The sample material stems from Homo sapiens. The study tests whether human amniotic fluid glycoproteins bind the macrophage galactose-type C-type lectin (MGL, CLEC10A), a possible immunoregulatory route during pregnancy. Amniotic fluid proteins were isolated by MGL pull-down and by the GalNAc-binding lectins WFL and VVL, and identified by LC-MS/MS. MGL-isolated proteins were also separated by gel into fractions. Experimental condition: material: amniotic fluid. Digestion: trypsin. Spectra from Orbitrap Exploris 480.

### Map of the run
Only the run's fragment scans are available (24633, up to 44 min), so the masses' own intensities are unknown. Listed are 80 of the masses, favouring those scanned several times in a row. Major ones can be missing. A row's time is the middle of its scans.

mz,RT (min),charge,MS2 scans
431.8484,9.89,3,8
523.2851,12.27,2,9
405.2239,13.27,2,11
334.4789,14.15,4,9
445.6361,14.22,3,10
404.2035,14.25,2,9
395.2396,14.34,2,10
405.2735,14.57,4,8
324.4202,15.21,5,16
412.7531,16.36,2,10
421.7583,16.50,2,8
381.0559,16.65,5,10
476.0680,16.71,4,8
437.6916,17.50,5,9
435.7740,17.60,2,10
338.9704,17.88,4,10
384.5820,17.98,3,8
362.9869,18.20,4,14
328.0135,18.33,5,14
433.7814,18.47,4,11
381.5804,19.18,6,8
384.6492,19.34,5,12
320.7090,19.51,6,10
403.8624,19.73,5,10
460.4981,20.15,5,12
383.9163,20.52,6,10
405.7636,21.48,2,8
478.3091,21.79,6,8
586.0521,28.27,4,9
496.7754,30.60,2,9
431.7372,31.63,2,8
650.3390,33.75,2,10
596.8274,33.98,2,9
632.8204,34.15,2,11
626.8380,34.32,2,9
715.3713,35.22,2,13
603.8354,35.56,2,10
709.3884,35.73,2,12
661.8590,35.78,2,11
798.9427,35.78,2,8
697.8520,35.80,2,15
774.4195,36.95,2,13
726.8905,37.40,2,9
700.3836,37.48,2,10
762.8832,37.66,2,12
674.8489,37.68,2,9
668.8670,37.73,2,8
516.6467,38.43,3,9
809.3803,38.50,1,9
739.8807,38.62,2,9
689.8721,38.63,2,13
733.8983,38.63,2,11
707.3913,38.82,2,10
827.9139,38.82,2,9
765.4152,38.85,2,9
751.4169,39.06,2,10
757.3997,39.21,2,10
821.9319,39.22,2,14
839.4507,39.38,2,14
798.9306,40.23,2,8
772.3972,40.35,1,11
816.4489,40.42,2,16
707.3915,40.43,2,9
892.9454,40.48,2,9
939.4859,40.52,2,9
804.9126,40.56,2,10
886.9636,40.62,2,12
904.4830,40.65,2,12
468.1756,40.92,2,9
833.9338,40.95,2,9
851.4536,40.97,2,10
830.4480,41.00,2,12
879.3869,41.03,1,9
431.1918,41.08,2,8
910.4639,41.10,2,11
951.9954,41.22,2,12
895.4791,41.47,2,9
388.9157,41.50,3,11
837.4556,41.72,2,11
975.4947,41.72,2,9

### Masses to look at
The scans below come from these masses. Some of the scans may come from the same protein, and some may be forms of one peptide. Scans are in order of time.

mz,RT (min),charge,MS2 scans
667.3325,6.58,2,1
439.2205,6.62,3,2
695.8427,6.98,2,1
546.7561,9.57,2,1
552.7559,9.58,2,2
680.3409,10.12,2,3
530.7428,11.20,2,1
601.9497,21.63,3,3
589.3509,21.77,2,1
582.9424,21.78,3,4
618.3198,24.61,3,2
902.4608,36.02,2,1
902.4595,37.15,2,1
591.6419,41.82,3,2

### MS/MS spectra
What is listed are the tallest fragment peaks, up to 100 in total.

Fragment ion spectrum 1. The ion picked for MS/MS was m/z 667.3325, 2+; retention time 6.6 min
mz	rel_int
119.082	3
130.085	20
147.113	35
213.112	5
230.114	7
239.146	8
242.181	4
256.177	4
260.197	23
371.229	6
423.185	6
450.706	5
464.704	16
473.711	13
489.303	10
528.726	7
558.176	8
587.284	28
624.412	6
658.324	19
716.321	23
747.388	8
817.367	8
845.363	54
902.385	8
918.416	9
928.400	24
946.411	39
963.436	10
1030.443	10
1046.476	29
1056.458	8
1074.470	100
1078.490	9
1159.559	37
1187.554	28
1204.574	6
Match: VRESDEETQIK (confidence 0.99)
Assigned peaks: 147.113 [y(1)], 260.197 [y(2)], 489.303 [y(4)], 747.388 [y(6)], 1078.490 [y(9)], 256.177 [b(2)], 587.284 [b(5)], 716.321 [b(6)], 845.363 [b(7)], 423.185 [b(7)(2+)], 946.411 [b(8)], 473.711 [b(8)(2+)], 1074.470 [b(9)], 1187.554 [b(10)], 130.085 [y(1)-NH3], 371.229 [y(3)-NH3], 928.400 [b(8)-H2O], 464.704 [b(8)-H2O(2+)], 1056.458 [b(9)-H2O], 817.367 [a(7)], 918.416 [a(8)], 1046.476 [a(9)], 1159.559 [a(10)], 658.324 [parent-H2O(2+)], 230.114 [int. TQ]

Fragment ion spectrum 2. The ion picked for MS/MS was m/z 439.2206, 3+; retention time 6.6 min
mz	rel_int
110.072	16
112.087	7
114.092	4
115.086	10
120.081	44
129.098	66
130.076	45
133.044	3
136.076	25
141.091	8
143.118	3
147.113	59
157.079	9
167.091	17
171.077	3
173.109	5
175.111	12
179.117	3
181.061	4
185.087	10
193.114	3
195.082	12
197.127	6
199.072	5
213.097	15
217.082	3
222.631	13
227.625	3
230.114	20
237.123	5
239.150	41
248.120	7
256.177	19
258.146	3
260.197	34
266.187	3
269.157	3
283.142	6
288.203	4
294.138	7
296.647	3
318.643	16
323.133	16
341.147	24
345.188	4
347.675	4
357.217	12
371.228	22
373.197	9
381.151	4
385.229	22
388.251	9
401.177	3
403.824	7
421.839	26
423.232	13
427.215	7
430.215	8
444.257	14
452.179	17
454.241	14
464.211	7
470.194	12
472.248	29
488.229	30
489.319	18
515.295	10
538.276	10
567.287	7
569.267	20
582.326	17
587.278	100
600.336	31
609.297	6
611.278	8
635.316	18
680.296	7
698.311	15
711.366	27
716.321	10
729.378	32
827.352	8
Against scan 1, the neutral mass is about 18.01 Da lighter. Shared peaks include scan 1's b(2), b(5), b(6), y(1) and y(2). Shifted by that mass: that scan's b(7) to 827.352, y(6) to 729.378.
Match: VRESDEE[Dehydrated]TQIK (confidence 0.70) / VRESDEET[Dehydrated]QIK (confidence 0.10)
The peaks do not settle the modification site.
Assigned peaks under the best match: 147.113 [y(1)], 260.197 [y(2)], 388.251 [y(3)], 600.336 [y(5)], 729.378 [y(6)], 256.177 [b(2)], 193.114 [b(3)(2+)], 472.248 [b(4)], 587.278 [b(5)], 716.321 [b(6)], 827.352 [b(7)], 371.228 [y(3)-NH3], 582.326 [y(5)-H2O], 711.366 [y(6)-H2O], 239.150 [b(2)-NH3], 454.241 [b(4)-H2O], 227.625 [b(4)-H2O(2+)], 569.267 [b(5)-H2O], 698.311 [b(6)-H2O], 444.257 [a(4)], 199.072 [int. ES-H2O], 217.082 [int. ES], 230.114 [int. TQ], 323.133 [int. E[Dehydrated]TQ-H2O], 341.147 [int. E[Dehydrated]TQ], 112.087 [immonium R-NH3]

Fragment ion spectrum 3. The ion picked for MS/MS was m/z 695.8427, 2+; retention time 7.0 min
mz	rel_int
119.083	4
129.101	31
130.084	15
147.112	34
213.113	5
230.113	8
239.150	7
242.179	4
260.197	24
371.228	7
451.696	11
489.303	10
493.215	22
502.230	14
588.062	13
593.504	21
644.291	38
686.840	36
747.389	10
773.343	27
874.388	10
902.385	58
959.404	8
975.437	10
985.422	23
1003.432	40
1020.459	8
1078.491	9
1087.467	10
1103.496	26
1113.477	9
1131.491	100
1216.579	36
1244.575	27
Compared with scan 1, this peptide measures about 57.02 Da heavier. Shared peaks include scan 1's y(1), y(2), y(4), y(6) and y(9). Moved by the same mass, divided by the ion's charge: scan 1's b(6) to 773.343, b(7) to 902.385, b(7)(2+) to 451.696, b(8) to 1003.432, b(9) to 1131.491.
Match: [Carbamidomethyl]-VRESDEETQIK (confidence 0.60) / VRE[Carbamidomethyl]SDEETQIK (confidence 0.05)
The peaks do not settle the modification site.
Assigned peaks under the best match: 147.112 [y(1)], 260.197 [y(2)], 489.303 [y(4)], 747.389 [y(6)], 1078.491 [y(9)], 773.343 [b(6)], 902.385 [b(7)], 451.696 [b(7)(2+)], 1003.432 [b(8)], 1131.491 [b(9)], 1244.575 [b(10)], 130.084 [y(1)-NH3], 371.228 [y(3)-NH3], 1216.579 [y(10)-H2O], 985.422 [b(8)-H2O], 493.215 [b(8)-H2O(2+)], 1113.477 [b(9)-H2O], 129.101 [a(1)], 874.388 [a(7)], 975.437 [a(8)], 1103.496 [a(9)], 686.840 [parent-H2O(2+)], 230.113 [int. TQ]

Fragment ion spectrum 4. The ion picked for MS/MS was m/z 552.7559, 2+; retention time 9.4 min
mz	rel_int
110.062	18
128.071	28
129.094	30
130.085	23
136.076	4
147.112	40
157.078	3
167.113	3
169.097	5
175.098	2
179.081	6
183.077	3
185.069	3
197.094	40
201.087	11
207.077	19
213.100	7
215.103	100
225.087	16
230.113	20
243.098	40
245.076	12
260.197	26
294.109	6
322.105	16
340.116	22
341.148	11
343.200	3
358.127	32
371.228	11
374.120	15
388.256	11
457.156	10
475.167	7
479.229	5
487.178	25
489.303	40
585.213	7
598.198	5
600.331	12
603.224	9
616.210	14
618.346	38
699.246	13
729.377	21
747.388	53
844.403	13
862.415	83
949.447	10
Relative to scan 1, the neutral mass is about 229.15 Da lighter. The peaks in common include that scan's y(1), y(2), y(4) and y(6). Moved by the same mass: scan 1's b(5) to 358.127 (b(3) here), b(7) to 616.210 (b(5) here).
Match: [Delta:H(2)C(2)]-ESDEETQIK (confidence 0.90)
Assigned peaks: 147.112 [y(1)], 260.197 [y(2)], 388.256 [y(3)], 489.303 [y(4)], 618.346 [y(5)], 747.388 [y(6)], 862.415 [y(7)], 949.447 [y(8)], 243.098 [b(2)], 358.127 [b(3)], 616.210 [b(5)], 130.085 [y(1)-NH3], 371.228 [y(3)-NH3], 600.331 [y(5)-H2O], 729.377 [y(6)-H2O], 844.403 [y(7)-H2O], 225.087 [b(2)-H2O], 340.116 [b(3)-H2O], 598.198 [b(5)-H2O], 699.246 [b(6)-H2O], 128.071 [a(1)], 215.103 [a(2)], 230.113 [int. TQ], 245.076 [int. DE], 343.200 [int. TQI], 374.120 [int. DEE], 475.167 [int. DEET]

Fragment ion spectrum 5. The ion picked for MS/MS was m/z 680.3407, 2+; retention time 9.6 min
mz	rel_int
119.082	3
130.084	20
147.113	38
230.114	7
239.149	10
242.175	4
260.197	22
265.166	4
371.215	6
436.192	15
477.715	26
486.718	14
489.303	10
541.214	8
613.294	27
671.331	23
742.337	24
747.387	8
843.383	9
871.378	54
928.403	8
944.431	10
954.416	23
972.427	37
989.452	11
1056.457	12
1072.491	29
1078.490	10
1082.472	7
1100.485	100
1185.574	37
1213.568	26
Relative to scan 1, this peptide measures about 26.02 Da heavier. The peaks in common include scan 1's y(1), y(2), y(4), y(6) and y(9). Shifted by that mass, divided by the ion's charge: scan 1's b(5) to 613.294, b(6) to 742.337, b(7) to 871.378, b(7)(2+) to 436.192, b(8) to 972.427.
Match: [Delta:H(2)C(2)]-VRESDEETQIK (confidence 0.85)
Assigned peaks: 147.113 [y(1)], 260.197 [y(2)], 489.303 [y(4)], 747.387 [y(6)], 1078.490 [y(9)], 613.294 [b(5)], 742.337 [b(6)], 871.378 [b(7)], 436.192 [b(7)(2+)], 972.427 [b(8)], 486.718 [b(8)(2+)], 1100.485 [b(9)], 1213.568 [b(10)], 130.084 [y(1)-NH3], 265.166 [b(2)-NH3], 954.416 [b(8)-H2O], 477.715 [b(8)-H2O(2+)], 1082.472 [b(9)-H2O], 843.383 [a(7)], 944.431 [a(8)], 1072.491 [a(9)], 1185.574 [a(10)], 671.331 [parent-H2O(2+)], 230.114 [int. TQ]

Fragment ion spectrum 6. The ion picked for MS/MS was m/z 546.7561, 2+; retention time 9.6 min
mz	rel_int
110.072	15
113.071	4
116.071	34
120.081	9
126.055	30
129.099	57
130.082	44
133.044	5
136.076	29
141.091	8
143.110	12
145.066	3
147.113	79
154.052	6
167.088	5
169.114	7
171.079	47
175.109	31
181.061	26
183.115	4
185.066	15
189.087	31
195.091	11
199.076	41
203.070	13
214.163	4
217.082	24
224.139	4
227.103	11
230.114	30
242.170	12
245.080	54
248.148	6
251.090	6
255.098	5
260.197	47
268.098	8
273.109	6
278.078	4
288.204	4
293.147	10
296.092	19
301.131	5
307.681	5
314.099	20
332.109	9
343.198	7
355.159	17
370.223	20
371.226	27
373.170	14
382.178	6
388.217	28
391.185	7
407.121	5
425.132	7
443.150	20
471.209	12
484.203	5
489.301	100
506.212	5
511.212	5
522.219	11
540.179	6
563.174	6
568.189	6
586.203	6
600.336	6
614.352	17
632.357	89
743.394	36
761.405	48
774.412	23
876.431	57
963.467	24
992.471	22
Compared with scan 4, this peptide measures about 12.00 Da lighter. The peaks in common include that scan's y(1), y(2) and y(4).
Match: ESDEE[Methyl]TQIK (confidence 0.85)
Assigned peaks: 147.113 [y(1)], 260.197 [y(2)], 489.301 [y(4)], 632.357 [y(5)], 761.405 [y(6)], 876.431 [y(7)], 963.467 [y(8)], 217.082 [b(2)], 332.109 [b(3)], 371.226 [y(3)-NH3], 614.352 [y(5)-H2O], 307.681 [y(5)-H2O(2+)], 743.394 [y(6)-H2O], 314.099 [b(3)-H2O], 586.203 [b(5)-H2O], 189.087 [a(2)], 230.114 [int. TQ], 255.098 [int. EE[Methyl]-H2O], 273.109 [int. EE[Methyl]], 343.198 [int. TQI], 355.159 [int. E[Methyl]TQ-H2O], 373.170 [int. E[Methyl]TQ]

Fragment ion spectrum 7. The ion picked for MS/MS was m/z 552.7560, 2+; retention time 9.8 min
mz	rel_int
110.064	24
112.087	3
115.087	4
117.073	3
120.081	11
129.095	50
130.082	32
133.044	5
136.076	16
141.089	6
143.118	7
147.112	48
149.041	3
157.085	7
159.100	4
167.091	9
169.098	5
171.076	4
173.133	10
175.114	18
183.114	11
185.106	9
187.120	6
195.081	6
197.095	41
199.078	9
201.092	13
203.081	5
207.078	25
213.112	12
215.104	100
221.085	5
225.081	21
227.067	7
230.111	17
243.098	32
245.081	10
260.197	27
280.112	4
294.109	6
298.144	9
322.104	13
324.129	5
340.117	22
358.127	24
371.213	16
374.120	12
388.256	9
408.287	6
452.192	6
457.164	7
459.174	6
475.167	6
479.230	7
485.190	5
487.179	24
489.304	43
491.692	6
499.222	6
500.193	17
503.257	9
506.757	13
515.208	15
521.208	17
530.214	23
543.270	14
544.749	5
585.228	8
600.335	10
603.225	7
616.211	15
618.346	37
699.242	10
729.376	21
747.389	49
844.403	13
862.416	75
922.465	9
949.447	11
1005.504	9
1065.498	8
The same precursor as scan 4 and at about the same time. Recurring here: that scan's y(1), y(2), y(3), y(4), y(5), y(6), y(7) and y(8).
Match: [Delta:H(2)C(2)]-ESDEETQIK (confidence 0.90)
Assigned peaks: 147.112 [y(1)], 260.197 [y(2)], 388.256 [y(3)], 489.304 [y(4)], 618.346 [y(5)], 747.389 [y(6)], 862.416 [y(7)], 949.447 [y(8)], 243.098 [b(2)], 358.127 [b(3)], 616.211 [b(5)], 600.335 [y(5)-H2O], 729.376 [y(6)-H2O], 844.403 [y(7)-H2O], 340.117 [b(3)-H2O], 699.242 [b(6)-H2O], 215.104 [a(2)], 374.120 [int. DEE], 475.167 [int. DEET]

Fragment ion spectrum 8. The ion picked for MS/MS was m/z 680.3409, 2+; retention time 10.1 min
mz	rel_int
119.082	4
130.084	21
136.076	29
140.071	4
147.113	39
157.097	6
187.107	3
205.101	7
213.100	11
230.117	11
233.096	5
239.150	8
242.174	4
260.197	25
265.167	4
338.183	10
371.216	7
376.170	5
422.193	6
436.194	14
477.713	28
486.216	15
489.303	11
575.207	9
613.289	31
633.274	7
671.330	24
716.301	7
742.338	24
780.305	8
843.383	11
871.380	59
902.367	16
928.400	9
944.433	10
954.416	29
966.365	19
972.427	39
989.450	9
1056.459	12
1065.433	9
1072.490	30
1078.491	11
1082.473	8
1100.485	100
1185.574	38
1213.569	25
The same precursor as scan 5. Recurring here: scan 5's b(7)(2+), b(8), b(9), b(10), y(1), y(2), y(4) and y(9).
Match: [Delta:H(2)C(2)]-VRESDEETQIK (confidence 0.80)
Assigned peaks: 147.113 [y(1)], 260.197 [y(2)], 489.303 [y(4)], 1078.491 [y(9)], 613.289 [b(5)], 742.338 [b(6)], 871.380 [b(7)], 436.194 [b(7)(2+)], 972.427 [b(8)], 1100.485 [b(9)], 1213.569 [b(10)], 130.084 [y(1)-NH3], 265.167 [b(2)-NH3], 954.416 [b(8)-H2O], 477.713 [b(8)-H2O(2+)], 1082.473 [b(9)-H2O], 843.383 [a(7)], 944.433 [a(8)], 1072.490 [a(9)], 1185.574 [a(10)], 671.330 [parent-H2O(2+)]

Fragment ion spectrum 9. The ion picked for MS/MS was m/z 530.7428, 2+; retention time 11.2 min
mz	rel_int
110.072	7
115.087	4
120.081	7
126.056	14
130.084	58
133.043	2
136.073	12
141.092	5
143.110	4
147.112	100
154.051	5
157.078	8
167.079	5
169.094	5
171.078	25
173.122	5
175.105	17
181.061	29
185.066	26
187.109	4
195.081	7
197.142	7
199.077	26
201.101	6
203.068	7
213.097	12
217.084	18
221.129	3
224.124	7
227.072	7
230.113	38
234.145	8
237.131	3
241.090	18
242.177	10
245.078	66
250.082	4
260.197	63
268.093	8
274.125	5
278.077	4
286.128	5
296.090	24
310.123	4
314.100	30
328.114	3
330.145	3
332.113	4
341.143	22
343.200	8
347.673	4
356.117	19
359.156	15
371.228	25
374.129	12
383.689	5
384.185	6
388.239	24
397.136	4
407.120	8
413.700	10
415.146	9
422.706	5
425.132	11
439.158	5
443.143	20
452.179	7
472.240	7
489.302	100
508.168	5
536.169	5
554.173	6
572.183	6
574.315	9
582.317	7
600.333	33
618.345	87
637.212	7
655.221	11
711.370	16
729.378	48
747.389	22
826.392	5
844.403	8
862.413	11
Match: ESDE[Dehydrated]ETQIK (confidence 0.35) / ESD[Dehydrated]EETQIK (confidence 0.25) / ES[Dehydrated]DEETQIK (confidence 0.15) / E[Dehydrated]SDEETQIK (confidence 0.10)
The peaks do not settle the modification site.
Assigned peaks under the best match: 147.112 [y(1)], 260.197 [y(2)], 489.302 [y(4)], 618.345 [y(5)], 729.378 [y(6)], 844.403 [y(7)], 422.706 [y(7)(2+)], 217.084 [b(2)], 332.113 [b(3)], 443.143 [b(4)], 572.183 [b(5)], 130.084 [y(1)-NH3], 371.228 [y(3)-NH3], 600.333 [y(5)-H2O], 711.370 [y(6)-H2O], 826.392 [y(7)-H2O], 413.700 [y(7)-H2O(2+)], 314.100 [b(3)-H2O], 425.132 [b(4)-H2O], 554.173 [b(5)-H2O], 655.221 [b(6)-H2O], 415.146 [a(4)], 203.068 [int. SD], 230.113 [int. TQ], 341.143 [int. ETQ-H2O], 343.200 [int. TQI], 359.156 [int. ETQ], 472.240 [int. ETQI]

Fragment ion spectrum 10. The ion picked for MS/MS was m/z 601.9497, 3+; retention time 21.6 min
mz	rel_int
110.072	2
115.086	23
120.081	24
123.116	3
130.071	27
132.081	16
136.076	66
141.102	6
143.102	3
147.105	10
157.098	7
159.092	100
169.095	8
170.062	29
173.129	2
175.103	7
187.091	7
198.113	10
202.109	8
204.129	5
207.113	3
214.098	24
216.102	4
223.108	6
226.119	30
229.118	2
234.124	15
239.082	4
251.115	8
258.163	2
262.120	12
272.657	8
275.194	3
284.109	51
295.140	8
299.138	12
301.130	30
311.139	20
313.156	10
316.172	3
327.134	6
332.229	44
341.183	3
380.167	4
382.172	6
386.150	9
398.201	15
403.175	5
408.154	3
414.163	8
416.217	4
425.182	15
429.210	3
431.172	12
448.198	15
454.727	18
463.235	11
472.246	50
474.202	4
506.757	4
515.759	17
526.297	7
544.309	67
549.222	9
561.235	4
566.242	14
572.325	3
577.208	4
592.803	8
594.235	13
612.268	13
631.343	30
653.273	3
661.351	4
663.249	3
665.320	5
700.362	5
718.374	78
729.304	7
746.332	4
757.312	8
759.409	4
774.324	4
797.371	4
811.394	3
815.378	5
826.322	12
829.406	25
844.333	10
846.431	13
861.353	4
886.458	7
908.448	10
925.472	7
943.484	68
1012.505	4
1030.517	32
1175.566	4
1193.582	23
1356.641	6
Match: WNFYYSPQSSPDKK[Carbamidomethyl] (confidence 0.40) / WNFYYSPQSSPDK[Carbamidomethyl]K (confidence 0.35)
The peaks do not settle the modification site.
Assigned peaks under the best match: 332.229 [y(2)], 544.309 [y(4)], 272.657 [y(4)(2+)], 631.343 [y(5)], 316.172 [y(5)(2+)], 718.374 [y(6)], 846.431 [y(7)], 943.484 [y(8)], 472.246 [y(8)(2+)], 1030.517 [y(9)], 515.759 [y(9)(2+)], 1193.582 [y(10)], 1356.641 [y(11)], 301.130 [b(2)], 448.198 [b(3)], 774.324 [b(5)], 861.353 [b(6)], 526.297 [y(4)-H2O], 700.362 [y(6)-H2O], 829.406 [y(7)-NH3], 925.472 [y(8)-H2O], 1012.505 [y(9)-H2O], 506.757 [y(9)-H2O(2+)], 1175.566 [y(10)-H2O], 431.172 [b(3)-NH3], 594.235 [b(4)-NH3], 844.333 [b(6)-NH3], 746.332 [a(5)], 226.119 [int. PQ], 234.124 [int. NF-CO], 262.120 [int. NF], 299.138 [int. YY-CO], 311.139 [int. FY], 327.134 [int. YY], 341.183 [int. PDK], 414.163 [int. YYS], 425.182 [int. NFY], 474.202 [int. FYY], 561.235 [int. FYYS], 120.081 [immonium F], 136.076 [immonium Y], 159.092 [immonium W]

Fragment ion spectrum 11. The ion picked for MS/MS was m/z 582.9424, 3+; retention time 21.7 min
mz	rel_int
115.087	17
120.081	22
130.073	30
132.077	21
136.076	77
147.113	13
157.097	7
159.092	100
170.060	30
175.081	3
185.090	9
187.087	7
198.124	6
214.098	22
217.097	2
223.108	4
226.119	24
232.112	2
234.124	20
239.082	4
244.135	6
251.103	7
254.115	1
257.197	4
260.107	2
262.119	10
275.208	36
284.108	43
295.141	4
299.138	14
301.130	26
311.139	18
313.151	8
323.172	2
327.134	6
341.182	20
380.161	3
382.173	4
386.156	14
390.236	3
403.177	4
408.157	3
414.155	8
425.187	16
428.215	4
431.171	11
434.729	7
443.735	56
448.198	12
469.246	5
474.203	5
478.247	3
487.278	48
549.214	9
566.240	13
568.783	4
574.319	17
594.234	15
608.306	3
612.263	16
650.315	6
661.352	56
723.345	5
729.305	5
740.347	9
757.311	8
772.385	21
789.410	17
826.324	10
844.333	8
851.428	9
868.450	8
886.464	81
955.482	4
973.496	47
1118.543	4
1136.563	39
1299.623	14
Match: WNFYYSPQSSPDKK (confidence 0.99)
Assigned peaks: 147.113 [y(1)], 275.208 [y(2)], 390.236 [y(3)], 574.319 [y(5)], 661.352 [y(6)], 789.410 [y(7)], 886.464 [y(8)], 443.735 [y(8)(2+)], 973.496 [y(9)], 1136.563 [y(10)], 568.783 [y(10)(2+)], 1299.623 [y(11)], 650.315 [y(11)(2+)], 301.130 [b(2)], 448.198 [b(3)], 257.197 [y(2)-H2O], 772.385 [y(7)-NH3], 868.450 [y(8)-H2O], 434.729 [y(8)-H2O(2+)], 955.482 [y(9)-H2O], 478.247 [y(9)-H2O(2+)], 1118.543 [y(10)-H2O], 431.171 [b(3)-NH3], 594.234 [b(4)-NH3], 844.333 [b(6)-NH3], 198.124 [int. PQ-CO], 223.108 [int. YS-CO], 226.119 [int. PQ], 234.124 [int. NF-CO], 251.103 [int. YS], 262.119 [int. NF], 295.141 [int. SPQ-H2O], 299.138 [int. YY-CO], 311.139 [int. FY], 313.151 [int. SPQ], 327.134 [int. YY], 341.182 [int. PDK], 428.215 [int. SPDK], 474.203 [int. FYY], 612.263 [int. PQSSPD], 120.081 [immonium F], 136.076 [immonium Y], 159.092 [immonium W]

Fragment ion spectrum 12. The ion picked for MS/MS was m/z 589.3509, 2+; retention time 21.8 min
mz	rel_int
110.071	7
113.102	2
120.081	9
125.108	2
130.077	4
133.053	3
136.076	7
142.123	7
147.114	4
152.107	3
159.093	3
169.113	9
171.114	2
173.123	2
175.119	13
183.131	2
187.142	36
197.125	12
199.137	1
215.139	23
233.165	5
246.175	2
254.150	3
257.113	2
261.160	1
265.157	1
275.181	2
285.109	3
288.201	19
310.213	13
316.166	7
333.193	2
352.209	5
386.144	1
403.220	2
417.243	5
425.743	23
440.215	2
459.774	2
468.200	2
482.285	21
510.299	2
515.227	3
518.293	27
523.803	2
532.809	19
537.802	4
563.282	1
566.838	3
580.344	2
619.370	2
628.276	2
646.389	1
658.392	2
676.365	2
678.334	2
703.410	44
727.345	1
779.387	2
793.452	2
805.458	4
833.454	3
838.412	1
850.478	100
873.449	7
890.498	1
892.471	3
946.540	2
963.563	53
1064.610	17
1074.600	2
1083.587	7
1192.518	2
Match: LTIFK[Carbamidomethyl]TELR (confidence 0.90)
Assigned peaks: 175.119 [y(1)], 288.201 [y(2)], 417.243 [y(3)], 518.293 [y(4)], 703.410 [y(5)], 352.209 [y(5)(2+)], 850.478 [y(6)], 425.743 [y(6)(2+)], 963.563 [y(7)], 482.285 [y(7)(2+)], 1064.610 [y(8)], 532.809 [y(8)(2+)], 215.139 [b(2)], 890.498 [b(7)], 833.454 [y(6)-NH3], 946.540 [y(7)-NH3], 523.803 [y(8)-H2O(2+)], 310.213 [b(3)-H2O], 187.142 [a(2)], 580.344 [parent-H2O(2+)], 233.165 [int. IF-CO], 261.160 [int. IF], 333.193 [int. FK[Carbamidomethyl]], 563.282 [int. FK[Carbamidomethyl]TE], 120.081 [immonium F]

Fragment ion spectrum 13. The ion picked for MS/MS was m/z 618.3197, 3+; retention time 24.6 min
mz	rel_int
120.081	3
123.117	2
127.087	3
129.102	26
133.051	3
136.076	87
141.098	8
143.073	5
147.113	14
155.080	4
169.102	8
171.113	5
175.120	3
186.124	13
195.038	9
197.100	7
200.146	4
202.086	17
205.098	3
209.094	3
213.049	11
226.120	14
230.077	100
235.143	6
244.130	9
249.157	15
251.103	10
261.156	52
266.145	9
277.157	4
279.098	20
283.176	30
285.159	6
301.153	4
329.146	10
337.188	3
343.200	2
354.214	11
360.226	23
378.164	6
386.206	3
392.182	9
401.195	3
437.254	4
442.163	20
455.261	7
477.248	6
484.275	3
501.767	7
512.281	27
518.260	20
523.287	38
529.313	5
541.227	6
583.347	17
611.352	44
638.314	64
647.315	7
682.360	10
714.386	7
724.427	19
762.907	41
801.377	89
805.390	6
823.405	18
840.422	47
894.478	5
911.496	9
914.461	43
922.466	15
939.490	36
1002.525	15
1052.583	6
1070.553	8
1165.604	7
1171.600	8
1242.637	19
Match: DNVPK[Carbamidomethyl]ATGVLYDYVNK (confidence 0.90)
Assigned peaks: 147.113 [y(1)], 261.156 [y(2)], 360.226 [y(3)], 523.287 [y(4)], 638.314 [y(5)], 801.377 [y(6)], 401.195 [y(6)(2+)], 914.461 [y(7)], 1070.553 [y(9)], 1171.600 [y(10)], 1242.637 [y(11)], 714.386 [y(12)(2+)], 762.907 [y(13)(2+)], 230.077 [b(2)], 329.146 [b(3)], 840.422 [b(8)], 939.490 [b(9)], 1052.583 [b(10)], 129.102 [y(1)-H2O], 244.130 [y(2)-NH3], 343.200 [y(3)-NH3], 213.049 [b(2)-NH3], 922.466 [b(9)-NH3], 301.153 [a(3)], 911.496 [a(9)], 251.103 [int. YD-CO], 277.157 [int. LY], 279.098 [int. YD], 283.176 [int. PK[Carbamidomethyl]], 354.214 [int. PK[Carbamidomethyl]A], 378.164 [int. DYV], 392.182 [int. LYD], 442.163 [int. YDY], 455.261 [int. PK[Carbamidomethyl]AT], 512.281 [int. PK[Carbamidomethyl]ATG], 541.227 [int. YDYV], 611.352 [int. PK[Carbamidomethyl]ATGV], 136.076 [immonium Y]

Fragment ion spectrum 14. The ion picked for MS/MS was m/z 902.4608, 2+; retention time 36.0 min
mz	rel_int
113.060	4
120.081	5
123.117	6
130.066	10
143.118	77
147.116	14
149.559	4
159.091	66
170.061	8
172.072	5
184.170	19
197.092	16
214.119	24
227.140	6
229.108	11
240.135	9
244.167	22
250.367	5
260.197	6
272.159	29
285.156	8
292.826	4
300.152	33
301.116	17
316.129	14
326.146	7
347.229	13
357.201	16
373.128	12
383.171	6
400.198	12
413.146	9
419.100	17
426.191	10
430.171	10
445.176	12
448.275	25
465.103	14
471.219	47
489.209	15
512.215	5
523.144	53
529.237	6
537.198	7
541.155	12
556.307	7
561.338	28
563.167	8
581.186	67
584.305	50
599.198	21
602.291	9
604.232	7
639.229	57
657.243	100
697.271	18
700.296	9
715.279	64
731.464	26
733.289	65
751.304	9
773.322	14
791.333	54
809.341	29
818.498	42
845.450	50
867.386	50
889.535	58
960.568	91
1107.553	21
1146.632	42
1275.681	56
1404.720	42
Match: VNWEEE[Carbamidomethyl]AASGLLTSLK (confidence 0.85)
Assigned peaks: 147.116 [y(1)], 260.197 [y(2)], 347.229 [y(3)], 448.275 [y(4)], 731.464 [y(7)], 818.498 [y(8)], 889.535 [y(9)], 960.568 [y(10)], 1146.632 [y(11)], 1275.681 [y(12)], 1404.720 [y(13)], 214.119 [b(2)], 400.198 [b(3)], 529.237 [b(4)], 197.092 [b(2)-NH3], 383.171 [b(3)-NH3], 512.215 [b(4)-NH3], 430.171 [int. NWE], 159.091 [immonium W]

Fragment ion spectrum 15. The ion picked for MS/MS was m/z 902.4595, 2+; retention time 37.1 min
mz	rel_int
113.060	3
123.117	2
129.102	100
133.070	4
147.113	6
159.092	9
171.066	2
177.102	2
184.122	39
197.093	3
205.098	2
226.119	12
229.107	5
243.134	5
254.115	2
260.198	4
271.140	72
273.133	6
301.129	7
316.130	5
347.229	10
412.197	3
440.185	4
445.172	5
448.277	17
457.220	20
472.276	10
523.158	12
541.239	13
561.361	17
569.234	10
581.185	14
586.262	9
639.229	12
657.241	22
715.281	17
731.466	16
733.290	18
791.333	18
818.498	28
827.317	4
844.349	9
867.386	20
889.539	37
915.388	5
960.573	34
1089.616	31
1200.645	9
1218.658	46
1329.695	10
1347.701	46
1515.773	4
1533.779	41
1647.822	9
Match: [Carbamidomethyl]-VNWEEEAASGLLTSLK (confidence 0.25)
Assigned peaks: 147.113 [y(1)], 260.198 [y(2)], 347.229 [y(3)], 448.277 [y(4)], 561.361 [y(5)], 731.466 [y(7)], 818.498 [y(8)], 889.539 [y(9)], 960.573 [y(10)], 1089.616 [y(11)], 1218.658 [y(12)], 1347.701 [y(13)], 1533.779 [y(14)], 1647.822 [y(15)], 271.140 [b(2)], 457.220 [b(3)], 586.262 [b(4)], 844.349 [b(6)], 915.388 [b(7)], 472.276 [y(10)-NH3(2+)], 1200.645 [y(12)-H2O], 1329.695 [y(13)-H2O], 1515.773 [y(14)-H2O], 254.115 [b(2)-NH3], 569.234 [b(4)-NH3], 827.317 [b(6)-NH3], 129.102 [a(1)], 273.133 [int. NW-CO], 301.129 [int. NW], 316.130 [int. WE], 445.172 [int. WEE], 159.092 [immonium W]

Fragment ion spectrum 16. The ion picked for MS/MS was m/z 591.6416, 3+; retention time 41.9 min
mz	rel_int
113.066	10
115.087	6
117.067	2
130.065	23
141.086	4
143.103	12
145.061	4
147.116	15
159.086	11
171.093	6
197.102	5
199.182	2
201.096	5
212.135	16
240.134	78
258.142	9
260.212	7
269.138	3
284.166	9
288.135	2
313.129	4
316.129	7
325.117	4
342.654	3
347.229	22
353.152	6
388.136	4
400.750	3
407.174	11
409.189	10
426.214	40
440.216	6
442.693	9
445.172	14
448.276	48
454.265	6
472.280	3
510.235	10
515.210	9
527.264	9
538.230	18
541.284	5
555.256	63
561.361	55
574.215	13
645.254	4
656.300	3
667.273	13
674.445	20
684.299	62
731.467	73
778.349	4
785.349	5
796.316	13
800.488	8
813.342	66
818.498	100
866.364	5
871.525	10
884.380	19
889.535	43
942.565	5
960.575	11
Relative to scan 14, this peptide measures about 31.00 Da lighter. Recurring here: scan 14's y(3), y(4), y(7), y(8), y(9) and y(10).
Match: [Delta:H(2)C(2)]-VNWEEEAASGLLTSLK (confidence 0.90)
Assigned peaks: 347.229 [y(3)], 448.276 [y(4)], 561.361 [y(5)], 674.445 [y(6)], 731.467 [y(7)], 818.498 [y(8)], 889.535 [y(9)], 960.575 [y(10)], 240.134 [b(2)], 426.214 [b(3)], 555.256 [b(4)], 684.299 [b(5)], 813.342 [b(6)], 884.380 [b(7)], 800.488 [y(8)-H2O], 400.750 [y(8)-H2O(2+)], 871.525 [y(9)-H2O], 942.565 [y(10)-H2O], 472.280 [y(10)-NH3(2+)], 409.189 [b(3)-NH3], 538.230 [b(4)-NH3], 667.273 [b(5)-NH3], 796.316 [b(6)-NH3], 866.364 [b(7)-H2O], 527.264 [a(4)], 656.300 [a(5)], 785.349 [a(6)], 117.067 [int. SG-CO], 145.061 [int. SG], 288.135 [int. WE-CO], 316.129 [int. WE], 388.136 [int. EEE], 445.172 [int. WEE], 574.215 [int. WEEE]

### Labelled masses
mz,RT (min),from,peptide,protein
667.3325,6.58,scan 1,VRESDEETQIK,APOB
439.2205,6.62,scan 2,VRESDEE[Dehydrated]TQIK (site uncertain),APOB
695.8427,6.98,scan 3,[Carbamidomethyl]-VRESDEETQIK (uncertain),"APOB, if the peptide is right"
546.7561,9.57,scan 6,ESDEE[Methyl]TQIK,APOB
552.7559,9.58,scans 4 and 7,[Delta:H(2)C(2)]-ESDEETQIK,APOB
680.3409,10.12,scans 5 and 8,[Delta:H(2)C(2)]-VRESDEETQIK,APOB
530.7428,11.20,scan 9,ESDE[Dehydrated]ETQIK (site uncertain),APOB
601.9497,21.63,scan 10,WNFYYSPQSSPDKK[Carbamidomethyl] (only a guess),"APOB, if the peptide is right"
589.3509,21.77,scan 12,LTIFK[Carbamidomethyl]TELR,APOB
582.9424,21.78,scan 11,WNFYYSPQSSPDKK,APOB
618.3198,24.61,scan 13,DNVPK[Carbamidomethyl]ATGVLYDYVNK,APOB
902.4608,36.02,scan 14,VNWEEE[Carbamidomethyl]AASGLLTSLK,APOB
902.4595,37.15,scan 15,[Carbamidomethyl]-VNWEEEAASGLLTSLK (only a guess),"APOB, if the peptide is right"
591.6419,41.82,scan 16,[Delta:H(2)C(2)]-VNWEEEAASGLLTSLK,APOB

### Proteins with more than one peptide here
- Scans 1, 2, 4, 5, 6, 7, 9, 11, 12, 13, 14 and 16: 6 peptides of Apolipoprotein B-100 (APOB, P04114). These scans cover residues 4022-4087 of its 4563 residues. Scans 3, 8, 10 and 15 may belong here too.